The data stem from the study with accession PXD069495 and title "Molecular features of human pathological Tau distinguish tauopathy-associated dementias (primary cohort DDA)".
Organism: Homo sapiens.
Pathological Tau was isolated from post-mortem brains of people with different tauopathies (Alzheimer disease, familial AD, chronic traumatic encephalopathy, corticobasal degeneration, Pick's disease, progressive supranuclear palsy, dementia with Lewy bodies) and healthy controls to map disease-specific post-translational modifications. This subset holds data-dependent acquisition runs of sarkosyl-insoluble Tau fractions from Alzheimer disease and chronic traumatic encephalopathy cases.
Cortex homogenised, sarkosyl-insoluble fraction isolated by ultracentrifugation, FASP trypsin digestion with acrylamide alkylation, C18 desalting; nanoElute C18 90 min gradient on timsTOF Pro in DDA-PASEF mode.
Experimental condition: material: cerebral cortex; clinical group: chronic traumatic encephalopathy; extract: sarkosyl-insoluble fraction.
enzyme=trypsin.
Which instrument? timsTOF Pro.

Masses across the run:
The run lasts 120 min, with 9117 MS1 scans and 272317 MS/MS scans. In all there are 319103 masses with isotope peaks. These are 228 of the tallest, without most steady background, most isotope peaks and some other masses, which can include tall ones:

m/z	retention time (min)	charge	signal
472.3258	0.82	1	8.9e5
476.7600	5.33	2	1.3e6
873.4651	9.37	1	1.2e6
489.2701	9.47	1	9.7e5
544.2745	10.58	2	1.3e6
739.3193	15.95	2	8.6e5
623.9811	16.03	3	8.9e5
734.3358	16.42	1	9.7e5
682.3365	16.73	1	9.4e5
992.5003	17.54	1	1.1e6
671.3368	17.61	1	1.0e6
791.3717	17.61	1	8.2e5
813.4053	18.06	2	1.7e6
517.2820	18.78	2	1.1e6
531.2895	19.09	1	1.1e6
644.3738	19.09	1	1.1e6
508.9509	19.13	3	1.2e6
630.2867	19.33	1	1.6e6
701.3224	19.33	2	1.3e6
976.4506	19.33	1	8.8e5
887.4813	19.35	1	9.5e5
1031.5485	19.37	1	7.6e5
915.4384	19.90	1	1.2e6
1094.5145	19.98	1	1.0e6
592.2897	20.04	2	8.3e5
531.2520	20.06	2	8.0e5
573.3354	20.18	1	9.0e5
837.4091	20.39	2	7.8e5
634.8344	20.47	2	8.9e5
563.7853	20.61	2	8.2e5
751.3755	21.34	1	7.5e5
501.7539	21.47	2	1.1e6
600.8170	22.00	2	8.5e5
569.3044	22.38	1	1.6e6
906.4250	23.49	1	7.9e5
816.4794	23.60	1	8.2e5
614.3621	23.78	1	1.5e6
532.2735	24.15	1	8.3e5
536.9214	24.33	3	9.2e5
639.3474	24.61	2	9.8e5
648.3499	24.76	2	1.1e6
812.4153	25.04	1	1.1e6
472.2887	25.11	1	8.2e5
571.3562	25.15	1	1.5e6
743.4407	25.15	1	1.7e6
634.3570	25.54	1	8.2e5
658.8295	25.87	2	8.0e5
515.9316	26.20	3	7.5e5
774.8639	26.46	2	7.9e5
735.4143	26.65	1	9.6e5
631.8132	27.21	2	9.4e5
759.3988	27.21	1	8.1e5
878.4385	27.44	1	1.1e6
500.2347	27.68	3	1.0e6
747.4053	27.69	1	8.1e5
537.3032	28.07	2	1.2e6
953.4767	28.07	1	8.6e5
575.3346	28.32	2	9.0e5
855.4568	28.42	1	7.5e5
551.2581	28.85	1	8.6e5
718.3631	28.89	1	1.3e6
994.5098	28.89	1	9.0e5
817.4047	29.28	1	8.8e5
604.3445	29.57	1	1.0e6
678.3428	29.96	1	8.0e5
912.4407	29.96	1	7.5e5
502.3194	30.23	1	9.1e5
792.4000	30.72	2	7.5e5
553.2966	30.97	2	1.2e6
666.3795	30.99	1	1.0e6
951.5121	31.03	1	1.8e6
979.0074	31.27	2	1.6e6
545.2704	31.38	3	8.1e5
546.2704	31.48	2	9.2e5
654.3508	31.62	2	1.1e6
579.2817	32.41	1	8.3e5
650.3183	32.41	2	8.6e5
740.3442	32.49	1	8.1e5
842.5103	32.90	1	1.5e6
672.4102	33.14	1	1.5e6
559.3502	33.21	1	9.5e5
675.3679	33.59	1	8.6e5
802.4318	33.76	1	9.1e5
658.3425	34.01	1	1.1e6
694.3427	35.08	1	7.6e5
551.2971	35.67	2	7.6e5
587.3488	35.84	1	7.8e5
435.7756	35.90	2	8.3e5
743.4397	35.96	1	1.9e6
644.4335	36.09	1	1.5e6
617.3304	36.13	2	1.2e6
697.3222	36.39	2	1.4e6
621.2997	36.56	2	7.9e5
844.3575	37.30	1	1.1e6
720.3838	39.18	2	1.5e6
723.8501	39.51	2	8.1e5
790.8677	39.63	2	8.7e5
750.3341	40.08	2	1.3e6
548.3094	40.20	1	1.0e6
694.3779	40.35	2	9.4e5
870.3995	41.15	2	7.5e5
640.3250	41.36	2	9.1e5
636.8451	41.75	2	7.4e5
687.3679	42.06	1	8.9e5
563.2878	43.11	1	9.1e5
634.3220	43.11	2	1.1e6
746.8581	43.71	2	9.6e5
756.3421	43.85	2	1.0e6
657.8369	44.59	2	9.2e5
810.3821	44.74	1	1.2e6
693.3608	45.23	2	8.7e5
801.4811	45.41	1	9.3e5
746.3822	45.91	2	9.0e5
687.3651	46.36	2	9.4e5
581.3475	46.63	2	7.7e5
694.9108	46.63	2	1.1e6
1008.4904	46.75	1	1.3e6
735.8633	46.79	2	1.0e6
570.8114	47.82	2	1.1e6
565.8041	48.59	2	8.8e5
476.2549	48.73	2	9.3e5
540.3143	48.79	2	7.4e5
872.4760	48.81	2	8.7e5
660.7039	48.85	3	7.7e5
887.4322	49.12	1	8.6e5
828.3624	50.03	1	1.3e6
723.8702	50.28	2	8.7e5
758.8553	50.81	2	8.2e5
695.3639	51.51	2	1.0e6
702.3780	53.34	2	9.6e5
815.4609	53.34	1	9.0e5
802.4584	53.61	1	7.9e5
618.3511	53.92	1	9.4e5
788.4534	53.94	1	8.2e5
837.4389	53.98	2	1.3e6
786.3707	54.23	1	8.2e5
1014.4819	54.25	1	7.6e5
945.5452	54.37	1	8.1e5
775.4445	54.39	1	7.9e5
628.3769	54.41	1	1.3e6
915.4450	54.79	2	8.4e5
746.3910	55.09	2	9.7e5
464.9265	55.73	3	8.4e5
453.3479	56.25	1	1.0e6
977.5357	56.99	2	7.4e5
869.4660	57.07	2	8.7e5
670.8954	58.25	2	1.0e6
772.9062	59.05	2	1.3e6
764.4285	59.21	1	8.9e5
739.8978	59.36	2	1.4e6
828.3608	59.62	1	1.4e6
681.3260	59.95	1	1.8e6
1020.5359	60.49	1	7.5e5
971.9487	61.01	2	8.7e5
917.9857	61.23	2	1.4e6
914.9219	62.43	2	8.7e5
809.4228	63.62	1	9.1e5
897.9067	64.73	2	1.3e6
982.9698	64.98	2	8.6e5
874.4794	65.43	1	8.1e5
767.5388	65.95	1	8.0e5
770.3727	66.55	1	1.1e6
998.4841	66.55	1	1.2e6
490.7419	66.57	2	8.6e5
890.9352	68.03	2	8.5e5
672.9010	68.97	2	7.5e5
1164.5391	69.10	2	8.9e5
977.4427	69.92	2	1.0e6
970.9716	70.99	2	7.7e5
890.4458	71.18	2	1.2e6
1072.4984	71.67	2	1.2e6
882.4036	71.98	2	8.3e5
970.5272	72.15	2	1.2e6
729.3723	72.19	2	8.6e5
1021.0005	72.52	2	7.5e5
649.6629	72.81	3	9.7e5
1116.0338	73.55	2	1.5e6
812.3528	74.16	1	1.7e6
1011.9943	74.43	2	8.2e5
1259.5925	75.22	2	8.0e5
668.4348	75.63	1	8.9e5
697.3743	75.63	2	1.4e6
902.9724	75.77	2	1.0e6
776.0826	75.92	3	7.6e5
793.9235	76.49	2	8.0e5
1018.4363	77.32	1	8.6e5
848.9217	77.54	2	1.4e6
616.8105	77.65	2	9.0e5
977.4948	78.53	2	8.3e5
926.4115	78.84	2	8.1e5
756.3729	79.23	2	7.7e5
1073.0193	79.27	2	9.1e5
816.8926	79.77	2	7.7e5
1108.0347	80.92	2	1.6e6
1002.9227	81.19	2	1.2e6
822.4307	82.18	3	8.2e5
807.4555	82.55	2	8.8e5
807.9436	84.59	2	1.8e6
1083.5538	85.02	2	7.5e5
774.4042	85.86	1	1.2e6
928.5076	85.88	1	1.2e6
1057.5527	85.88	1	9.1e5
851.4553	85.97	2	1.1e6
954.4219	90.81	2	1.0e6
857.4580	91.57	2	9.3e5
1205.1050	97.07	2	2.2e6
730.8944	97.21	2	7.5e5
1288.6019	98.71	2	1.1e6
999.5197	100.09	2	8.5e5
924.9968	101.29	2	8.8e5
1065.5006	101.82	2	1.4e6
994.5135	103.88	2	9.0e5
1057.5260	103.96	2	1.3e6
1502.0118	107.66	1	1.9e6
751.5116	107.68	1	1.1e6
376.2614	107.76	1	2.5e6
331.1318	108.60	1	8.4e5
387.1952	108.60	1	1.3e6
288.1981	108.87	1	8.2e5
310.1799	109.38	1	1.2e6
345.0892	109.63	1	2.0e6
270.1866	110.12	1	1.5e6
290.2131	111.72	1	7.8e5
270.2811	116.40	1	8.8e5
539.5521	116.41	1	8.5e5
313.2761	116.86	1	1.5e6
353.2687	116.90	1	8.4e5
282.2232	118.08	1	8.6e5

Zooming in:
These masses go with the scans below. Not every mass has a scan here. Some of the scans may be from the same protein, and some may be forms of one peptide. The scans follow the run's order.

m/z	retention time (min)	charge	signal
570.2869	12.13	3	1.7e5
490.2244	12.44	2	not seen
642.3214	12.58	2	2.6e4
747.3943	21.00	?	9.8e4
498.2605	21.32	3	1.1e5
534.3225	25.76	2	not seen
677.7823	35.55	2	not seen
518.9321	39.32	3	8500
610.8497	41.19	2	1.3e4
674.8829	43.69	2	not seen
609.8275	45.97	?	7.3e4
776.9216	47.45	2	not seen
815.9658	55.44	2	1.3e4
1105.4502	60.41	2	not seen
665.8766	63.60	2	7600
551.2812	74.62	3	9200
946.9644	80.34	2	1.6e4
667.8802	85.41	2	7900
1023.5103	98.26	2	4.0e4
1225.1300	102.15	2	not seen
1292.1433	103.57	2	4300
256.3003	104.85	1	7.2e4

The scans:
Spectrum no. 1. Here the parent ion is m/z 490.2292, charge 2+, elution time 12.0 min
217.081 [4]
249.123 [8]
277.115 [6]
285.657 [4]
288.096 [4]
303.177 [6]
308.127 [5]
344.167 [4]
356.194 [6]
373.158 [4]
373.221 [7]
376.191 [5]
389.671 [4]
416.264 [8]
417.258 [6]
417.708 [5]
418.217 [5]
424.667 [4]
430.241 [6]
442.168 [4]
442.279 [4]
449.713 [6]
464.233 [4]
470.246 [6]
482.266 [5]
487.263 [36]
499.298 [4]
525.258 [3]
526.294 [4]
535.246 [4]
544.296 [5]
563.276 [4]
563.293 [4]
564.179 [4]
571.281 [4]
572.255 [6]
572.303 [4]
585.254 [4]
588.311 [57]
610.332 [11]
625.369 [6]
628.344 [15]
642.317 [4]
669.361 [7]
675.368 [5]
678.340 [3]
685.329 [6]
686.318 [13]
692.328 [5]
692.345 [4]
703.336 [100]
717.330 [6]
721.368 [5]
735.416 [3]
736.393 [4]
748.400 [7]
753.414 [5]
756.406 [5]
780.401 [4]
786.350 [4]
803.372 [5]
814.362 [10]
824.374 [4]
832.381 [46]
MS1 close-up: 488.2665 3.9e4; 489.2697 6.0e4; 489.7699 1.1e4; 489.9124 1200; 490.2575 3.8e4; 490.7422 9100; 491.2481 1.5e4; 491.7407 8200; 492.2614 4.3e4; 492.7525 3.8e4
Fragment ions:
m/z 373.221: y3 +PTR
m/z 430.241: y4 +G
m/z 487.263: y5 +G
m/z 588.311: y6 +T
m/z 703.336: y7 +D
m/z 832.381: y8 +E
m/z 277.115: b2 +FE
m/z 356.194: y3-NH3
m/z 571.281: y6-NH3
m/z 685.329: y7-H2O
m/z 686.318: y7-NH3
m/z 814.362: y8-H2O
m/z 249.123: a2
m/z 217.081: DT internal
Proposed peptide: FEDTGGPTR
ID confidence: 0.99
From: PiggyBac transposable element-derived protein 5 (PGBD5, Q8N414)

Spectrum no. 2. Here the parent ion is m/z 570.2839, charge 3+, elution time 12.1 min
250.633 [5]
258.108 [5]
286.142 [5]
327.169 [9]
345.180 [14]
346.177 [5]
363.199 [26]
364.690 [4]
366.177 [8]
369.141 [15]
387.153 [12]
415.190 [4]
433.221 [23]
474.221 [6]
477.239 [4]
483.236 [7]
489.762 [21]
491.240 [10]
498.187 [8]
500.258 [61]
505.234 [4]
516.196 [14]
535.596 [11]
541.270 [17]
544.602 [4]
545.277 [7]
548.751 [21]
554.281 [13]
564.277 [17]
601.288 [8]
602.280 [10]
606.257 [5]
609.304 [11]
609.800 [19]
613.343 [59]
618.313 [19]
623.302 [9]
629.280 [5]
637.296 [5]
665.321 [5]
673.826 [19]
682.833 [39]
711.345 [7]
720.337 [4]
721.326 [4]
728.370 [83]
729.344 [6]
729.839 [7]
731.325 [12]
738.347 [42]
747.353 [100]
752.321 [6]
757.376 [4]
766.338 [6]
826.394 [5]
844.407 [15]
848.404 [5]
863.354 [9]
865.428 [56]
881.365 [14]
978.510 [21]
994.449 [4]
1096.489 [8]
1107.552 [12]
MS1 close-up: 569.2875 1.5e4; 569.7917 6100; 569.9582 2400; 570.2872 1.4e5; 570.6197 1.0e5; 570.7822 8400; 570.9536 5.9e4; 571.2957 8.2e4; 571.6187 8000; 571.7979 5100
Fragment ions:
m/z 363.199: y3 +STR
m/z 500.258: y4 +H
m/z 250.633: y4++
m/z 613.343: y5 +I
m/z 728.370: y6 +D
m/z 364.690: y6++
m/z 865.428: y7 +H
m/z 433.221: y7++
m/z 978.510: y8 +L
m/z 489.762: y8++
m/z 1107.552: y9 +E
m/z 554.281: y9++
m/z 618.313: y10++ +Q
m/z 682.833: y11++ +E
m/z 747.353: y12++ +E
m/z 541.270: y13+++ +K
m/z 345.180: b3 +SKE
m/z 474.221: b4 +E
m/z 602.280: b5 +Q
m/z 731.325: b6 +E
m/z 844.407: b7 +L
m/z 491.240: b8++ +H
m/z 1096.489: b9 +D
m/z 548.751: b9++
m/z 673.826: b11++ +IH
m/z 346.177: y3-NH3
m/z 483.236: y4-NH3
m/z 711.345: y6-NH3
m/z 848.404: y7-NH3
m/z 545.277: y9-H2O++
m/z 609.304: y10-H2O++
m/z 609.800: y10-NH3++
m/z 738.347: y12-H2O++
m/z 327.169: b3-H2O
m/z 826.394: b7-H2O
m/z 564.277: prec-H2O+++
m/z 258.108: EQ internal
m/z 366.177: LHD internal
m/z 369.141: EEQ-H2O internal
m/z 387.153: EEQ internal
m/z 516.196: EEQE internal
Proposed peptide: SKEEQELHDIHSTR
ID confidence: 0.99
From: Neuronal membrane glycoprotein M6-a (GPM6A, P51674)

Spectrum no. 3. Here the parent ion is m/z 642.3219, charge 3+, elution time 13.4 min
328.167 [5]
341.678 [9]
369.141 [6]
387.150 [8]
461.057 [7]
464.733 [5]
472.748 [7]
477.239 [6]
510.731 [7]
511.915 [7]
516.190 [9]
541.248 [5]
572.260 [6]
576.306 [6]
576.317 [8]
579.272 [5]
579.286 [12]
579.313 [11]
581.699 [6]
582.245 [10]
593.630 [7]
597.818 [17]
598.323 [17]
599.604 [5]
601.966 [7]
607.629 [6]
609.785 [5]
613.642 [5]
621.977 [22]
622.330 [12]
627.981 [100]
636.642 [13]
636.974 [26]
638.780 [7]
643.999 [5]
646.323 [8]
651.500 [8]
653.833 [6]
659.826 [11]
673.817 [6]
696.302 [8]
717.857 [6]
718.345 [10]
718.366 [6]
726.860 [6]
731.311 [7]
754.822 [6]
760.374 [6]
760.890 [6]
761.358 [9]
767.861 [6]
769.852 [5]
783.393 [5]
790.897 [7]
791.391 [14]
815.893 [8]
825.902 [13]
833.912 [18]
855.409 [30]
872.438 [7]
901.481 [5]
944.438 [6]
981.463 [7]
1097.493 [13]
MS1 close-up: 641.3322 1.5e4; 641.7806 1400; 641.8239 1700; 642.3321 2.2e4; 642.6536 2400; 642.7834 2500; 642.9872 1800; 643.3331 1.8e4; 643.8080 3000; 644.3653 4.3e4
Fragment ions:
m/z 579.313: y5
m/z 472.748: y8++ +DIH
m/z 597.818: y10++ +LH
m/z 790.897: y13++ +EQE
m/z 855.409: y14++ +E
m/z 731.311: b6
m/z 981.463: b8 +LH
m/z 673.817: b11++ +DIH
m/z 767.861: b13++ +ST
m/z 653.833: y11-NH3++
m/z 717.857: y12-NH3++
m/z 636.642: prec-NH3+++
m/z 598.323: y10++ 13C
m/z 636.974: prec-NH3+++ 13C
Proposed peptide: SKEEQELHDIHSTR[Deamidated]SK
ID confidence: 0.35
From: Neuronal membrane glycoprotein M6-a (GPM6A, P51674), if the peptide is right

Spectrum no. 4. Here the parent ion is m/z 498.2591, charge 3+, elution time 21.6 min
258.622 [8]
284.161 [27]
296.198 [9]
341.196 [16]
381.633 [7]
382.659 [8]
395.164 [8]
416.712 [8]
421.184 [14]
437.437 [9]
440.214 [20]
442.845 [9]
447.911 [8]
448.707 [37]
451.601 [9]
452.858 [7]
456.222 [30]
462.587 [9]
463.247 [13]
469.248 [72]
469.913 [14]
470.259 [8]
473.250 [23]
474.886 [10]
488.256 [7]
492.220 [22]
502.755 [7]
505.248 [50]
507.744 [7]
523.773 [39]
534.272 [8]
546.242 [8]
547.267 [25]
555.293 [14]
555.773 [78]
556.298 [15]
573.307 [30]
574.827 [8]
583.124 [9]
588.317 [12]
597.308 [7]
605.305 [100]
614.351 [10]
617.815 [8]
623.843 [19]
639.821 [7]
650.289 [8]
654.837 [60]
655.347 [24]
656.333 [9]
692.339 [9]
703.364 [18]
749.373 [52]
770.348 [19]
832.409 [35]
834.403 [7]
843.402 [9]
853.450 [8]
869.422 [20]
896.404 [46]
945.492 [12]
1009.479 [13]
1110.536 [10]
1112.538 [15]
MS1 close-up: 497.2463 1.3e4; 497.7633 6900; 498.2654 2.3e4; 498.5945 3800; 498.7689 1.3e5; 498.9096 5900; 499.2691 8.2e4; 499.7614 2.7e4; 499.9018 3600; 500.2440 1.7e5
Fragment ions:
m/z 341.196: y3 +HGK
m/z 456.222: y4 +D
m/z 555.293: y5 +V
m/z 692.339: y6 +H
m/z 749.373: y7 +G
m/z 896.404: y8 +M[Oxidation]
m/z 448.707: y8++
m/z 1009.479: y9 +I
m/z 505.248: y9++
m/z 1110.536: y10 +T
m/z 555.773: y10++
m/z 605.305: y11++ +V
m/z 654.837: y12++ +V
m/z 703.364: y13++ +P
m/z 469.248: y13+++
m/z 284.161: b3 +SPV
m/z 832.409: y8-CH4SO
m/z 945.492: y9-CH4SO
m/z 473.250: y9-CH4SO++
m/z 523.773: y10-CH4SO++
m/z 547.267: y10-NH3++
m/z 573.307: y11-CH4SO++
m/z 296.198: PVV internal
Proposed peptide: SPVVTIM[Oxidation]GHVDHGK
ID confidence: 0.99
From: Translation initiation factor IF-2, mitochondrial (MTIF2, P46199)

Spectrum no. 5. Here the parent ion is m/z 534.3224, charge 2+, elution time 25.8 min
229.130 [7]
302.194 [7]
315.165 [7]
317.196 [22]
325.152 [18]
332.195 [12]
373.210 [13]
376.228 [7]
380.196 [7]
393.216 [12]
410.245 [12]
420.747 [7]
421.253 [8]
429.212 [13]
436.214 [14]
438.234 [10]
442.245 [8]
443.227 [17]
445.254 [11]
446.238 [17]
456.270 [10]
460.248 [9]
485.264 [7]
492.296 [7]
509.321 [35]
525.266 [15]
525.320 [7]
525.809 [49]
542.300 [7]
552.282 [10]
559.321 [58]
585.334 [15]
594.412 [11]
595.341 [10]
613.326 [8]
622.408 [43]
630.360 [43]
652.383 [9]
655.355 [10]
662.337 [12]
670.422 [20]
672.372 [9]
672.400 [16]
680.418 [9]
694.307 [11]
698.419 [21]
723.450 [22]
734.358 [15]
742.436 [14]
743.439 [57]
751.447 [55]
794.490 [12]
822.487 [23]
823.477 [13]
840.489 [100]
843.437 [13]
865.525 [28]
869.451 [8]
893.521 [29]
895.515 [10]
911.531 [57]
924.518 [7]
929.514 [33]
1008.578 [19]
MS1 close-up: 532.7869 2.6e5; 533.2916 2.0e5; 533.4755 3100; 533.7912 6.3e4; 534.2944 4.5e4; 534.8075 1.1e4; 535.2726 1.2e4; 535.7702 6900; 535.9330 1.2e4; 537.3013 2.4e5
Fragment ions:
m/z 317.196: y3 +AAR
m/z 446.238: y4 +E
m/z 559.321: y5 +L
m/z 672.400: y6 +L
m/z 743.439: y7 +A
m/z 840.489: y8 +P
m/z 420.747: y8++
m/z 911.531: y9 +A
m/z 456.270: y9++
m/z 509.321: b5
m/z 622.408: b6 +L
m/z 751.447: b7 +E
m/z 376.228: b7++
m/z 822.487: b8 +A
m/z 893.521: b9 +A
m/z 229.130: y2-NH3
m/z 429.212: y4-NH3
m/z 542.300: y5-NH3
m/z 823.477: y8-NH3
m/z 492.296: b5-NH3
m/z 594.412: a6
m/z 723.450: a7
m/z 794.490: a8
m/z 865.525: a9
m/z 525.320: prec-H2O++
m/z 525.809: prec-NH3++
Proposed peptide: RAPALLEAAR
ID confidence: 0.99
From: PiggyBac transposable element-derived protein 5 (PGBD5, Q8N414)

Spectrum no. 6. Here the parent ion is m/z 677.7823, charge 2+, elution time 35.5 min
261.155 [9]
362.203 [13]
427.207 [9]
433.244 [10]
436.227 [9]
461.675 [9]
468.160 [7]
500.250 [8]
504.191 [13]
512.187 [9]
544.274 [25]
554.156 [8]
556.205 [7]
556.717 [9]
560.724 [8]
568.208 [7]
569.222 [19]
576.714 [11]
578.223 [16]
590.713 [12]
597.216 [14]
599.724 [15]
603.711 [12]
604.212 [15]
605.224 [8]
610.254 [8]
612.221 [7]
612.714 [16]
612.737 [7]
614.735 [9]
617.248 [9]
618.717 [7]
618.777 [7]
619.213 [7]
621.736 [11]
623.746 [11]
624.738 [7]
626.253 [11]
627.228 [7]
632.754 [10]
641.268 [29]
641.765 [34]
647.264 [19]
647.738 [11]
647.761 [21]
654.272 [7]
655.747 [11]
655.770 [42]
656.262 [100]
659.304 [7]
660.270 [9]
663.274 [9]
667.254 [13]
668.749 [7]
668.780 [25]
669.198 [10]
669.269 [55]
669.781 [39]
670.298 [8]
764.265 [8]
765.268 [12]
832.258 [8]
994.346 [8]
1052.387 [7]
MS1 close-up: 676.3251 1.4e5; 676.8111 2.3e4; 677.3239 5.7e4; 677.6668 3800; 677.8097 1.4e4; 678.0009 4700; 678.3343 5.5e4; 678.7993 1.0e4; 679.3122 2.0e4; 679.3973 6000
Fragment ions: -
Proposed peptide: unassigned

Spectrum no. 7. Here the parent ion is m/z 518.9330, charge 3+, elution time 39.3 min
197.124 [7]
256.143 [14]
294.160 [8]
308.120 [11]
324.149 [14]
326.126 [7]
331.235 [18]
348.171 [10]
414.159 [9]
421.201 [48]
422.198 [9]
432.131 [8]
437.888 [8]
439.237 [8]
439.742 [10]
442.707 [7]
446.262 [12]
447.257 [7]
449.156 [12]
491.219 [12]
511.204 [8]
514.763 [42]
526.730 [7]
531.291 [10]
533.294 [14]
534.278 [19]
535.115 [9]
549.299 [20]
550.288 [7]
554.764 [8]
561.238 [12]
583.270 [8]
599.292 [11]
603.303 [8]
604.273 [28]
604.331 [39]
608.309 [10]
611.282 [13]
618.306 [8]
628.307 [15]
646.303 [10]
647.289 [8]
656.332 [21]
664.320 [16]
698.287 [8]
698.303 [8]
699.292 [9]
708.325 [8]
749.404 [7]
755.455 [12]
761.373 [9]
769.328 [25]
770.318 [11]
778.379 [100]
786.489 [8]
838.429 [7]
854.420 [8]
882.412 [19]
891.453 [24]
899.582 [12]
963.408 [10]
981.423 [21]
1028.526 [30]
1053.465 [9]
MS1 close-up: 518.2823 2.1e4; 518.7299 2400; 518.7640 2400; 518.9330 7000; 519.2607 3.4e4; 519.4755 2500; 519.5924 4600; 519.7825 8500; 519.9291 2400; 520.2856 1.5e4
Fragment ions:
m/z 331.235: y3 +AIK
m/z 446.262: y4 +D
m/z 533.294: y5 +S
m/z 604.331: y6 +A
m/z 778.379: y7 +C[Propionamide]
m/z 891.453: y8 +I
m/z 1028.526: y9 +H
m/z 514.763: y9++
m/z 656.332: y11++ +PW
m/z 437.888: y11+++
m/z 664.320: b5
m/z 599.292: y10-NH3++
m/z 647.289: b5-NH3
m/z 324.149: b5-NH3++
m/z 421.201: PWH internal
m/z 611.282: WHIC[Propionamide] internal
m/z 708.325: PWHIC[Propionamide] internal
Proposed peptide: DKPWHIC[Propionamide]ASDAIK
ID confidence: 0.99
From: ADP-ribosylation factor-like protein 6 (ARL6, Q9H0F7)

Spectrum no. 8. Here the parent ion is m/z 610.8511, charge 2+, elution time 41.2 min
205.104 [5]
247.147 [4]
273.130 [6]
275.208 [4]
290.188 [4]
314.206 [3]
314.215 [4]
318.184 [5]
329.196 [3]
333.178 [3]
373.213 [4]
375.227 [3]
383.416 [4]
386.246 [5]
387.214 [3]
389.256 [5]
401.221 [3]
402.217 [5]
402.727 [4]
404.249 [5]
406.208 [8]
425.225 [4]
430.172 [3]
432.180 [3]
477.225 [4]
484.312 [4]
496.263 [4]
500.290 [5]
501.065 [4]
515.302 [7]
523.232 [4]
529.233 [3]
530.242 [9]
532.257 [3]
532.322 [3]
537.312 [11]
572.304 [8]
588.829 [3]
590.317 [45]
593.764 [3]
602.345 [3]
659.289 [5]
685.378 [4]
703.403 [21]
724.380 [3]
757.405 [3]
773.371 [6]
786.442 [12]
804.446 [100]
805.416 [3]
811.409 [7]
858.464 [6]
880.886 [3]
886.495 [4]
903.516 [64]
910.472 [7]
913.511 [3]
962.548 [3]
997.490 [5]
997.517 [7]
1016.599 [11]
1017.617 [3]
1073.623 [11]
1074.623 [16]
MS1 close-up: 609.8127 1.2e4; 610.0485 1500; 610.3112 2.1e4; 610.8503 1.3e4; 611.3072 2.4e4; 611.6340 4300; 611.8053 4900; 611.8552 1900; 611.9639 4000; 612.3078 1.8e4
Fragment ions:
m/z 275.208: y2 +KK
m/z 404.249: y3 +E
m/z 590.317: y5 +GE
m/z 703.403: y6 +I
m/z 804.446: y7 +T
m/z 402.727: y7++
m/z 903.516: y8 +V
m/z 1016.599: y9 +I
m/z 1073.623: y10 +G
m/z 537.312: y10++
m/z 318.184: b3 +FGI
m/z 572.304: y5-H2O
m/z 786.442: y7-H2O
m/z 886.495: y8-NH3
m/z 500.290: b5-H2O
m/z 290.188: a3
m/z 314.206: IVT internal
Proposed peptide: FGIVTIGEEKK
ID confidence: 0.99
From: Neuronal membrane glycoprotein M6-a (GPM6A, P51674)

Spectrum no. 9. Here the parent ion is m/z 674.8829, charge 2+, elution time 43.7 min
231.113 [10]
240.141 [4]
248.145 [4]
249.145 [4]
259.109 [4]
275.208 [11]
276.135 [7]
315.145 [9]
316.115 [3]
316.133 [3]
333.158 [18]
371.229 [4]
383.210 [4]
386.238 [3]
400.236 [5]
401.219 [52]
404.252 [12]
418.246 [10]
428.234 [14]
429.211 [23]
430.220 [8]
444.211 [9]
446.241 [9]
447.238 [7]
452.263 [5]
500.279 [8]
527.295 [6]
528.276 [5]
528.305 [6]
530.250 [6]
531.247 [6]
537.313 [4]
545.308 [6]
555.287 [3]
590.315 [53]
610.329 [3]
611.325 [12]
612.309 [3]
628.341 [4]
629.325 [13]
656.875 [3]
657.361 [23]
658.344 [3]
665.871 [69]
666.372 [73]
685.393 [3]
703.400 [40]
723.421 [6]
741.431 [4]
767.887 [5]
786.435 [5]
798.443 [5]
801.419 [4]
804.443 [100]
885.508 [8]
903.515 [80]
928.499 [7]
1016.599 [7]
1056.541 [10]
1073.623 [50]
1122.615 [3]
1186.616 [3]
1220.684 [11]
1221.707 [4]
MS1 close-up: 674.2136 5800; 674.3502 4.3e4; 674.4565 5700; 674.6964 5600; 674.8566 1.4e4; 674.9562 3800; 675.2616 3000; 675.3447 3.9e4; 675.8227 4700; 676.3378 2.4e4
Compared with scan 8, the neutral mass is about 128.06 Da heavier. Recurring here: that scan's y3, y5, y6, y7, y8, y9, y10 and y10++. Shifted by that mass: scan 8's b3 to 446.241 (b4 here).
Fragment ions:
m/z 275.208: y2 +KK
m/z 404.252: y3 +E
m/z 590.315: y5 +GE
m/z 703.400: y6 +I
m/z 804.443: y7 +T
m/z 903.515: y8 +V
m/z 452.263: y8++
m/z 1016.599: y9 +I
m/z 1073.623: y10 +G
m/z 537.313: y10++
m/z 1220.684: y11 +F
m/z 276.135: b2 +QF
m/z 333.158: b3 +G
m/z 446.241: b4 +I
m/z 545.308: b5 +V
m/z 386.238: y3-H2O
m/z 685.393: y6-H2O
m/z 786.435: y7-H2O
m/z 885.508: y8-H2O
m/z 528.305: y10-H2O++
m/z 259.109: b2-NH3
m/z 315.145: b3-H2O
m/z 316.133: b3-NH3
m/z 428.234: b4-H2O
m/z 429.211: b4-NH3
m/z 527.295: b5-H2O
m/z 628.341: b6-H2O
m/z 629.325: b6-NH3
m/z 741.431: b7-H2O
m/z 1056.541: b10-H2O
m/z 418.246: a4
m/z 665.871: prec-H2O++
m/z 666.372: prec-NH3++
m/z 316.115: GEE internal
m/z 371.229: GIVT internal
m/z 444.211: GEEK internal
Proposed peptide: QFGIVTIGEEKK
ID confidence: 0.99
From: Neuronal membrane glycoprotein M6-a (GPM6A, P51674)

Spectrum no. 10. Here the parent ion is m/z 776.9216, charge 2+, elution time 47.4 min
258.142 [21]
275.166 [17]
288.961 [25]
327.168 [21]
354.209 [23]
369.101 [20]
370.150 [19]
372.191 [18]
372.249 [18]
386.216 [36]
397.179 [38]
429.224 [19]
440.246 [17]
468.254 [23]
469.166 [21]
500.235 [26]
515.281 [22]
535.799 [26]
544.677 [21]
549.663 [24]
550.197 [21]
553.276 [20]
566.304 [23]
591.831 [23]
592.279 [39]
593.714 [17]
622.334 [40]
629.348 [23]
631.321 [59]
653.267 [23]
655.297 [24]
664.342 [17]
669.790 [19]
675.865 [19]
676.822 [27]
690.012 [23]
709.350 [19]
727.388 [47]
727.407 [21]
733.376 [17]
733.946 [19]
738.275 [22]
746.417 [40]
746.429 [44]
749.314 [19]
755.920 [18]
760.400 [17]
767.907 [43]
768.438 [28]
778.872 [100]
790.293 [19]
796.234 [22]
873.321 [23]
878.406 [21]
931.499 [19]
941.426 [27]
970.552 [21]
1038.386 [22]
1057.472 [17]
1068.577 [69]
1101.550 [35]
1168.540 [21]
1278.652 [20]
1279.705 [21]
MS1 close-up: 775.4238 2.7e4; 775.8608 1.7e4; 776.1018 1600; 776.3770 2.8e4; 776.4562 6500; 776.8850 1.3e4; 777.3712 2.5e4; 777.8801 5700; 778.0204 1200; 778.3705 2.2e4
Fragment ions:
m/z 275.166: y2 +QK
m/z 931.499: y8
m/z 1068.577: y9 +H
m/z 727.388: y13++
m/z 372.191: b4
m/z 622.334: b6 +LH
m/z 709.350: b7 +S
m/z 1278.652: b12
m/z 258.142: y2-NH3
m/z 727.407: y6-H2O
m/z 468.254: b5-NH3
m/z 631.321: b12-NH3++
m/z 767.907: prec-H2O++
Proposed peptide: VSNALHSVEVELQK
ID confidence: 0.90
From: Diacylglycerol kinase eta (DGKH, Q86XP1)

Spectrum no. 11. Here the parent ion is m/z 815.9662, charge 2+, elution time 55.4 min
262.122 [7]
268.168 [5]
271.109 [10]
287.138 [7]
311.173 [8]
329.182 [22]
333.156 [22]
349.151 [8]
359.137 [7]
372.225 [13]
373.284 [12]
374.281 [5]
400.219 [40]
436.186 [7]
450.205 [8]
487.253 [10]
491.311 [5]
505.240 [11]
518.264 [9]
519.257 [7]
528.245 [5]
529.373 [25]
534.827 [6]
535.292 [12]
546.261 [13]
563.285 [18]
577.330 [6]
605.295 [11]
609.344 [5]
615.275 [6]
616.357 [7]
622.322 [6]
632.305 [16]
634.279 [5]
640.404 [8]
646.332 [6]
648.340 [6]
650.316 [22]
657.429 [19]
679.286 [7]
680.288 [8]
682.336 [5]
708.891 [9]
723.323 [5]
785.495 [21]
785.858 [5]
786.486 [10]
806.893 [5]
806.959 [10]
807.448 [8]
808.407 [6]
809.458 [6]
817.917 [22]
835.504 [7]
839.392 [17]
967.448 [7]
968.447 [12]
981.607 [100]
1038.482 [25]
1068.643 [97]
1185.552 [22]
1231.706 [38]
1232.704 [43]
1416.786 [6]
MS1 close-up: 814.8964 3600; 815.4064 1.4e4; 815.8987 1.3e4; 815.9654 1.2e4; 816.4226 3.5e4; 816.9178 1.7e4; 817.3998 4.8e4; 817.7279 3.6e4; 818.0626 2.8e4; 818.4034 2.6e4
Fragment ions:
m/z 373.284: y3 +IIK
m/z 529.373: y5 +GV
m/z 657.429: y6 +Q
m/z 785.495: y7 +Q
m/z 981.607: y9 +PV
m/z 491.311: y9++
m/z 1068.643: y10 +S
m/z 534.827: y10++
m/z 1231.706: y11 +Y
m/z 616.357: y11++
m/z 1416.786: y13 +NA
m/z 708.891: y13++
m/z 329.182: b3 +LTN
m/z 400.219: b4 +A
m/z 563.285: b5 +Y
m/z 650.316: b6 +S
m/z 640.404: y6-NH3
m/z 311.173: b3-H2O
m/z 546.261: b5-NH3
m/z 632.305: b6-H2O
m/z 372.225: a4
m/z 535.292: a5
m/z 622.322: a6
m/z 806.959: prec-H2O++
m/z 807.448: prec-NH3++
m/z 349.151: NAY internal
m/z 436.186: NAYS internal
m/z 1232.704: y11 13C
Proposed peptide: LTNAYSPVQQGVIIK
ID confidence: 0.99
From: PiggyBac transposable element-derived protein 5 (PGBD5, Q8N414)

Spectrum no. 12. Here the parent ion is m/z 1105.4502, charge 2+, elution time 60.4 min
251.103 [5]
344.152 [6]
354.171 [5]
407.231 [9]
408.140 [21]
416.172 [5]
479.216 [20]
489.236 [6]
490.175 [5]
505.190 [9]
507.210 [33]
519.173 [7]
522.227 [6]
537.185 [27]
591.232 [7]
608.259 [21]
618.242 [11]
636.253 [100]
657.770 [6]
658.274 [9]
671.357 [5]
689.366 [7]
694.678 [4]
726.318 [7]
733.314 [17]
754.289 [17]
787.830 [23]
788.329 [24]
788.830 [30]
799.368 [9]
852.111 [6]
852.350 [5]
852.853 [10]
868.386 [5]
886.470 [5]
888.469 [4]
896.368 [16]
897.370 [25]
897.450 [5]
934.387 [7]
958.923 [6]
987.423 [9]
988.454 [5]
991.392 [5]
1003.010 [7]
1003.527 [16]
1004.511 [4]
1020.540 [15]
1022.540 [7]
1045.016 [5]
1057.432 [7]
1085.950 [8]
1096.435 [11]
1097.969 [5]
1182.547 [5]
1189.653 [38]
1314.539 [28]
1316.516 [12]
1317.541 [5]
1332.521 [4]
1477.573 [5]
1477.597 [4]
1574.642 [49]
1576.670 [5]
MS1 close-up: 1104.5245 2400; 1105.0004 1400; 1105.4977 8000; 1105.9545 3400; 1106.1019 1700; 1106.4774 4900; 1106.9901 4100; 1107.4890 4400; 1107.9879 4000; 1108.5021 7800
Fragment ions:
m/z 407.231: y3 +YPK
m/z 799.368: y7
m/z 987.423: y9 +GM
m/z 1314.539: y12 +PDD
m/z 657.770: y12++
m/z 1477.597: y13 +Y
m/z 1574.642: y14 +P
m/z 787.830: y14++
m/z 852.350: y15++ +E
m/z 991.392: y17++ +DY
m/z 507.210: b4
m/z 636.253: b5 +E
m/z 733.314: b6 +P
m/z 896.368: b7 +Y
m/z 618.242: b5-H2O
m/z 479.216: a4
m/z 608.259: a5
m/z 1096.435: prec-H2O++
m/z 408.140: EDY internal
m/z 505.190: DYEP internal
m/z 537.185: EDYE internal
m/z 658.274: y12++ 13C
m/z 788.329: y14++ 13C
m/z 788.830: y14++ 13C2
m/z 852.853: y15++ 13C
Proposed peptide: VEDYEPYPDDGMGYGDYPK
ID confidence: 0.90
From: NADH dehydrogenase [ubiquinone] 1 beta subcomplex subunit 8, mitochondrial (NDUFB8, O95169)

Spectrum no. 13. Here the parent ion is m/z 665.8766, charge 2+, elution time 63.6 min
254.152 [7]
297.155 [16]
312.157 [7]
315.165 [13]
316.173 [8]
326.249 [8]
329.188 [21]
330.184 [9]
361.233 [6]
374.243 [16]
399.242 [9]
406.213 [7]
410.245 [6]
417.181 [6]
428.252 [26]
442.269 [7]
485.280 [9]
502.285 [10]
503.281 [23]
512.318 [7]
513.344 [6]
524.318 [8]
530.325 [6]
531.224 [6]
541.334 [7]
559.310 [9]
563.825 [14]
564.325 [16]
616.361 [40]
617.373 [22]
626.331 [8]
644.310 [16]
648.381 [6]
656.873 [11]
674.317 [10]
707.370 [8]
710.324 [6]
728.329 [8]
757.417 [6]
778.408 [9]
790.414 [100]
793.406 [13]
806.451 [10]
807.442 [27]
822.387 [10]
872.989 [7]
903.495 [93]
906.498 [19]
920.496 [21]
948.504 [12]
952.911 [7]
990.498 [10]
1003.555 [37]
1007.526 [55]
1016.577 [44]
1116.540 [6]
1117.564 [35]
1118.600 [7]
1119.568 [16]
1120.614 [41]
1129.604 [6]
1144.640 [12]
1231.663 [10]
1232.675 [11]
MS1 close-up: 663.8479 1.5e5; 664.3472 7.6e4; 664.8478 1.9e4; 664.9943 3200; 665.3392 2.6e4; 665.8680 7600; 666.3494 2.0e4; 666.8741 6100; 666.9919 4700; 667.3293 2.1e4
Fragment ions:
m/z 374.243: y3 +NIK
m/z 503.281: y4 +E
m/z 616.361: y5 +L
m/z 790.414: y6 +C[Propionamide]
m/z 903.495: y7 +L
m/z 1016.577: y8 +L
m/z 1144.640: y9 +Q
m/z 1231.663: y10 +S
m/z 315.165: b3 +VSQ
m/z 428.252: b4 +L
m/z 541.334: b5 +L
m/z 485.280: y4-H2O
m/z 563.825: y9-H2O++
m/z 297.155: b3-H2O
m/z 410.245: b4-H2O
m/z 524.318: b5-NH3
m/z 656.873: prec-H2O++
m/z 417.181: C[Propionamide]LE internal
m/z 531.224: C[Propionamide]LEN internal
m/z 564.325: y9-H2O++ 13C
m/z 1232.675: y10 13C
Proposed peptide: VSQLLC[Propionamide]LENIK
ID confidence: 0.99
From: ADP-ribosylation factor-like protein 6 (ARL6, Q9H0F7)

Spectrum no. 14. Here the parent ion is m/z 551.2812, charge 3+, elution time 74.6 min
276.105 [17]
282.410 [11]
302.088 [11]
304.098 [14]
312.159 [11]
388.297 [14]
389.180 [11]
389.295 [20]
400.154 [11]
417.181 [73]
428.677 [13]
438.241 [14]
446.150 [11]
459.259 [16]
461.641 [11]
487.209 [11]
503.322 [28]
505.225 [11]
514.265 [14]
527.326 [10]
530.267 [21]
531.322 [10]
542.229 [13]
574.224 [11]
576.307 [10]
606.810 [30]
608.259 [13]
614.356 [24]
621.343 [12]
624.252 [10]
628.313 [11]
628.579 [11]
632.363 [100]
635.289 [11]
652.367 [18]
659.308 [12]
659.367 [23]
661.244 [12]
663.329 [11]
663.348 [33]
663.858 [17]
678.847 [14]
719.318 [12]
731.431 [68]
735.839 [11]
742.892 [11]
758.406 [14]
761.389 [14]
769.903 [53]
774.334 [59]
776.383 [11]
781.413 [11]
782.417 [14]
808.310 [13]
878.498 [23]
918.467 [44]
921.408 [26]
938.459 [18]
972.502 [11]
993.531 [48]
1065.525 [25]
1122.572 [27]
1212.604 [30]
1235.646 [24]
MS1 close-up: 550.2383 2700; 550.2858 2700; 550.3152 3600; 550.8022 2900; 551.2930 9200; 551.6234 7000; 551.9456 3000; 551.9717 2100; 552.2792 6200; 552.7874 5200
Fragment ions:
m/z 388.297: y3 +LKK
m/z 503.322: y4 +D
m/z 632.363: y5 +E
m/z 731.431: y6 +V
m/z 878.498: y7 +F
m/z 993.531: y8 +D
m/z 1122.572: y9 +E
m/z 1235.646: y10 +L
m/z 417.181: b3 +LC[Propionamide]E
m/z 530.267: b4 +L
m/z 659.308: b5 +E
m/z 774.334: b6 +D
m/z 921.408: b7 +F
m/z 614.356: y5-H2O
m/z 389.180: a3
m/z 304.098: C[Propionamide]E internal
m/z 487.209: ELED internal
Proposed peptide: LC[Propionamide]ELEDFVEDLKK
ID confidence: 0.99
From: Sickle tail protein homolog (KIAA1217, Q5T5P2)

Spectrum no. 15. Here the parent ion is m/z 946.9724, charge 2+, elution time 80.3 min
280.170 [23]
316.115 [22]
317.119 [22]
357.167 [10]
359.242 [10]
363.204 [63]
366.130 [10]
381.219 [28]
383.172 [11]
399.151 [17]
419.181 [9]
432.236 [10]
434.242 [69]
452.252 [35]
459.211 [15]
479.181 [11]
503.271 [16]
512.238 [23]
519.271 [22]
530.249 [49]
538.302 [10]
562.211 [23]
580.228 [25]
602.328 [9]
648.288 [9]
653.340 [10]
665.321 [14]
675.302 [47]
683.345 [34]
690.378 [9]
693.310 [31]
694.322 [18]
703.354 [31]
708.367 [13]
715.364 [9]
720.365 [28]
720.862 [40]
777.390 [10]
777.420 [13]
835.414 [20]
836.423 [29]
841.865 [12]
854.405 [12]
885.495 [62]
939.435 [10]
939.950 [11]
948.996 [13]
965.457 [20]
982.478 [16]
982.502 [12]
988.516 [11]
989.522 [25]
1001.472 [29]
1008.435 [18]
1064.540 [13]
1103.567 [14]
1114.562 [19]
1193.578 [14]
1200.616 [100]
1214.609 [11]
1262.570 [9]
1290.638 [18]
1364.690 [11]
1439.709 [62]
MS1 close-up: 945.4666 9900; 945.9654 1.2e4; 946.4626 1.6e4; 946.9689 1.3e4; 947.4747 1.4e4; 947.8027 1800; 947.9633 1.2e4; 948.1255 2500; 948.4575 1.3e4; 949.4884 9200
Fragment ions:
m/z 519.271: y4
m/z 885.495: y8
m/z 1103.567: y10 +SM
m/z 1200.616: y11 +P
m/z 459.211: b4
m/z 530.249: b5 +A
m/z 693.310: b6 +Y
m/z 1008.435: b9 +PSM
m/z 434.242: y8-H2O++
m/z 512.238: b5-H2O
m/z 675.302: b6-H2O
m/z 316.115: DEA internal
m/z 479.181: DEAY internal
Proposed peptide: TIDEAYPSMPVGITGWR
ID confidence: 0.90
From: Translation initiation factor IF-2, mitochondrial (MTIF2, P46199)
Another precursor seems to contribute: AVC[Propionamide]M[Oxidation]LSNTTAIAEAWAR [z=2] - y3 432.236, y4 503.271, y6 703.354, y9 988.516, y12 1290.638

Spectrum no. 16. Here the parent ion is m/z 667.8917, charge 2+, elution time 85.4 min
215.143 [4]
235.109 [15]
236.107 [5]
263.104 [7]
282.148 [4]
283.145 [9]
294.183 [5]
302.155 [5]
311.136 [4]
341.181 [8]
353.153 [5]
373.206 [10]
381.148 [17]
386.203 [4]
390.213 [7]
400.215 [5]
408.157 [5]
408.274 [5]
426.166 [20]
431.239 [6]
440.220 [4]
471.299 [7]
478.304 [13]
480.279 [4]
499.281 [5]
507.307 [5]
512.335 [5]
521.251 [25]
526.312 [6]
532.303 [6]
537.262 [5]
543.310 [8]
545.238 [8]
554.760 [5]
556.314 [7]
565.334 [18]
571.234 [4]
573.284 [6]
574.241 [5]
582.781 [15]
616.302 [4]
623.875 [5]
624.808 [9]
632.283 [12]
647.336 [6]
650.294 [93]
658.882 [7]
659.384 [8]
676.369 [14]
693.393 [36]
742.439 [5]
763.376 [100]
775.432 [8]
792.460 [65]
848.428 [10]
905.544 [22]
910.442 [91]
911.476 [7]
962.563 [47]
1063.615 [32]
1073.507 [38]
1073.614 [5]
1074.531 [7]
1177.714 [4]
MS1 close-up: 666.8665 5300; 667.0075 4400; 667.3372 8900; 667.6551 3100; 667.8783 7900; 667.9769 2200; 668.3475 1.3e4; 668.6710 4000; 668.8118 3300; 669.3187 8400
Fragment ions:
m/z 294.183: y2 +FK
m/z 478.304: y4 +AL
m/z 565.334: y5 +S
m/z 693.393: y6 +Q
m/z 792.460: y7 +V
m/z 905.544: y8 +L
m/z 962.563: y9 +G
m/z 1063.615: y10 +T
m/z 532.303: y10++
m/z 373.206: b4
m/z 543.310: b6 +GL
m/z 676.369: y6-NH3
m/z 775.432: y7-NH3
m/z 911.476: b10-NH3
m/z 658.882: prec-H2O++
m/z 659.384: prec-NH3++
m/z 386.203: VQSA internal
Proposed peptide: ASLTGLVQSALFK
ID confidence: 0.99
From: Sickle tail protein homolog (KIAA1217, Q5T5P2)

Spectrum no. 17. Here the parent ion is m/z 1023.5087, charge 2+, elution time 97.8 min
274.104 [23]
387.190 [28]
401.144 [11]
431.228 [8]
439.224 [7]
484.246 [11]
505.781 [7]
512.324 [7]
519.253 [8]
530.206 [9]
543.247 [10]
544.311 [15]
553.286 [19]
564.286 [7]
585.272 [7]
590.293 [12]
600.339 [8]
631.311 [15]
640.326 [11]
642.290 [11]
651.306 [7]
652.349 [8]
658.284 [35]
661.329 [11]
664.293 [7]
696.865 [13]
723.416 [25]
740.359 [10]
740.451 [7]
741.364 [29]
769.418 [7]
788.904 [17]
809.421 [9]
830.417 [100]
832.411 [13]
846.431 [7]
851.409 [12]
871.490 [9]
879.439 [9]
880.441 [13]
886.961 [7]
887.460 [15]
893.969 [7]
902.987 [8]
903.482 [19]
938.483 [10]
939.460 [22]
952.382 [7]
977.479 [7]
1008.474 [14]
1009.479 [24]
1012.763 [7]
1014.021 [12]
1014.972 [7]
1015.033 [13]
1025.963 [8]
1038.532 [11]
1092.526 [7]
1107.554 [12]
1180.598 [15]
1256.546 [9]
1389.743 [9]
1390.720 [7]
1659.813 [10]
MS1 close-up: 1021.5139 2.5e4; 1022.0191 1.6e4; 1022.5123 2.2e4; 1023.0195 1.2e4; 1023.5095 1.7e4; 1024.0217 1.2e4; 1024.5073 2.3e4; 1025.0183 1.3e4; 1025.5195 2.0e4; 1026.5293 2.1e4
Fragment ions:
m/z 519.253: y4
m/z 590.293: y5 +A
m/z 661.329: y6 +A
m/z 879.439: y8 +AF
m/z 1008.474: y9 +E
m/z 1107.554: y10 +V
m/z 1659.813: y15
m/z 830.417: y15++
m/z 886.961: y16++ +I
m/z 274.104: b3 +SGE
m/z 387.190: b4 +I
m/z 484.246: b5 +P
m/z 658.284: b6 +C[Propionamide]
m/z 939.460: b9 +PLA
m/z 1038.532: b10 +V
m/z 880.441: b17-H2O++
m/z 1014.972: prec-NH3++
m/z 652.349: PC[Propionamide]PLAV internal
Proposed peptide: SGEIPC[Propionamide]PLAVEAFAAHLSY
ID confidence: 0.99
From: PiggyBac transposable element-derived protein 5 (PGBD5, Q8N414)

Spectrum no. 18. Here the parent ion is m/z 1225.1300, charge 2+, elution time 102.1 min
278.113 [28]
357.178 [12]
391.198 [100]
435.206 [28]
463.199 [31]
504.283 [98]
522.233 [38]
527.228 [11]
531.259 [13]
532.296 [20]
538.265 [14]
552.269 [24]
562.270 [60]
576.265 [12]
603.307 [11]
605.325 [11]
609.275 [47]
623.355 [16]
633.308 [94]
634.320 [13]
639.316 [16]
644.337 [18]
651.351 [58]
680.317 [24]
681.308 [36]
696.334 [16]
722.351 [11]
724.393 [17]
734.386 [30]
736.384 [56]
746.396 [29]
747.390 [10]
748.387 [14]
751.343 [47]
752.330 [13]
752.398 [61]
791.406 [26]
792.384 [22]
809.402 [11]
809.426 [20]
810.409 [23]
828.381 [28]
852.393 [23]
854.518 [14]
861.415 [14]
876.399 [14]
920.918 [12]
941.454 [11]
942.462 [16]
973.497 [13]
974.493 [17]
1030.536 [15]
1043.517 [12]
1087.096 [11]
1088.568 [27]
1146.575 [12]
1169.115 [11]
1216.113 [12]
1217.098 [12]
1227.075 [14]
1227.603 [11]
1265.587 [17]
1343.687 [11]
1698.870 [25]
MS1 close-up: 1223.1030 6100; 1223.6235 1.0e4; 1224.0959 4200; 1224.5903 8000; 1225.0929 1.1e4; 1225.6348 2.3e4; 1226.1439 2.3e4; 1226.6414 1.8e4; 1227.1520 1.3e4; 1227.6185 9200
Fragment ions:
m/z 552.269: y4
m/z 681.308: y5 +E
m/z 828.381: y6 +F
m/z 941.454: y7 +L
m/z 1343.687: y11
m/z 973.497: y17++
m/z 278.113: b2 +NY
m/z 391.198: b3 +I
m/z 504.283: b4 +I
m/z 651.351: b5 +F
m/z 752.398: b6 +T
m/z 809.426: b7 +G
m/z 634.320: b5-NH3
m/z 734.386: b6-H2O
m/z 791.406: b7-H2O
m/z 792.384: b7-NH3
m/z 1088.568: b10-H2O
m/z 623.355: a5
m/z 1216.113: prec-H2O++
Proposed peptide: NYIIFTGPSITSLTLFEEFEK
ID confidence: 0.99
From: PiggyBac transposable element-derived protein 5 (PGBD5, Q8N414)

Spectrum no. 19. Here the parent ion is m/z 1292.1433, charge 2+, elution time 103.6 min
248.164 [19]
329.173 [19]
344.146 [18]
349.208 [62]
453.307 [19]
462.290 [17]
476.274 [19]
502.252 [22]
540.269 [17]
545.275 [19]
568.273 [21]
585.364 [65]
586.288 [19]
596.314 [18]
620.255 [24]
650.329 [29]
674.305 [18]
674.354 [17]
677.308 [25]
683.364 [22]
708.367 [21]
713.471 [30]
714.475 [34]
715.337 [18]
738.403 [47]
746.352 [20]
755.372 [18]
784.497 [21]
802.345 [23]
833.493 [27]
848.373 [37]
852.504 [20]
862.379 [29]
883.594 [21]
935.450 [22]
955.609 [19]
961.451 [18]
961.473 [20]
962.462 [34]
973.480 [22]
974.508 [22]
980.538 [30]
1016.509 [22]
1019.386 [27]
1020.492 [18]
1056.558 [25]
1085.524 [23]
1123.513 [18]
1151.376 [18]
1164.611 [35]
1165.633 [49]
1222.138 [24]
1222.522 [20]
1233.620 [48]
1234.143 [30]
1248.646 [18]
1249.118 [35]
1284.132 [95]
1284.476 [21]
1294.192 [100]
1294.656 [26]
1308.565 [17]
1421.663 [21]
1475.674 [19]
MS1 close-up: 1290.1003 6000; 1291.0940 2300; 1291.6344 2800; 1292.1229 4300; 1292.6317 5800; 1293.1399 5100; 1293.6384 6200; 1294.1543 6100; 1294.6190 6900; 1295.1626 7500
Fragment ions:
m/z 248.164: y2 +TK
m/z 349.208: y3 +T
m/z 462.290: y4 +L
m/z 738.403: y6 +EF
m/z 1164.611: y10
m/z 862.379: b7
m/z 961.451: b8 +V
m/z 833.493: y7-H2O
m/z 715.337: b6-H2O
Proposed peptide: EDIDLFEVEDTIGQQLEFLTTK
ID confidence: 0.90
From: Interferon-induced protein with tetratricopeptide repeats 5 (IFIT5, Q13325)

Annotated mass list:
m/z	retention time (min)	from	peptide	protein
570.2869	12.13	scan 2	SKEEQELHDIHSTR	GPM6A
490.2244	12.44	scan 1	FEDTGGPTR	PGBD5
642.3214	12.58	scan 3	SKEEQELHDIHSTR[Deamidated]SK (only a guess)	GPM6A, if the peptide is right
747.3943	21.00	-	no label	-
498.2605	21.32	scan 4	SPVVTIM[Oxidation]GHVDHGK	MTIF2
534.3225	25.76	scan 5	RAPALLEAAR	PGBD5
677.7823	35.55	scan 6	no label	-
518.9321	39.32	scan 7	DKPWHIC[Propionamide]ASDAIK	ARL6
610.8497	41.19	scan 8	FGIVTIGEEKK	GPM6A
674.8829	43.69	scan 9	QFGIVTIGEEKK	GPM6A
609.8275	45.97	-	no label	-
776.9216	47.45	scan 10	VSNALHSVEVELQK	DGKH
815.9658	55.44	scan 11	LTNAYSPVQQGVIIK	PGBD5
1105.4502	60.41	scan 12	VEDYEPYPDDGMGYGDYPK	NDUFB8
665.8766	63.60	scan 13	VSQLLC[Propionamide]LENIK	ARL6
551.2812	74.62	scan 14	LC[Propionamide]ELEDFVEDLKK	KIAA1217
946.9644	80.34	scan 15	TIDEAYPSMPVGITGWR	MTIF2
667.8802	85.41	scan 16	ASLTGLVQSALFK	KIAA1217
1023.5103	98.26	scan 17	SGEIPC[Propionamide]PLAVEAFAAHLSY	PGBD5
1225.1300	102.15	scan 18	NYIIFTGPSITSLTLFEEFEK	PGBD5
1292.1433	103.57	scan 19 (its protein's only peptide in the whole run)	EDIDLFEVEDTIGQQLEFLTTK	IFIT5 (rests on one peptide)
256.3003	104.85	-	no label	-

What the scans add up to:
- Scans 1, 5, 11, 17 and 18: 5 peptides of PiggyBac transposable element-derived protein 5 (PGBD5, Q8N414). These scans cover residues 11-20, 106-114, 337-357, 415-429 and 432-450 of its 524 residues.
- Scans 2, 8 and 9: 3 peptides of Neuronal membrane glycoprotein M6-a (GPM6A, P51674). These scans cover residues 179-190 and 256-269 of its 278 residues. Scan 3 may belong here too.
- Scans 4 and 15: 2 peptides of Translation initiation factor IF-2, mitochondrial (MTIF2, P46199). These scans cover residues 180-193 and 406-422 of its 727 residues.
- Scans 7 and 13: 2 peptides of ADP-ribosylation factor-like protein 6 (ARL6, Q9H0F7). These scans cover residues 143-166 of its 186 residues.
- Scans 14 and 16: 2 peptides of Sickle tail protein homolog (KIAA1217, Q5T5P2). These scans cover residues 571-583 and 725-737 of its 1943 residues.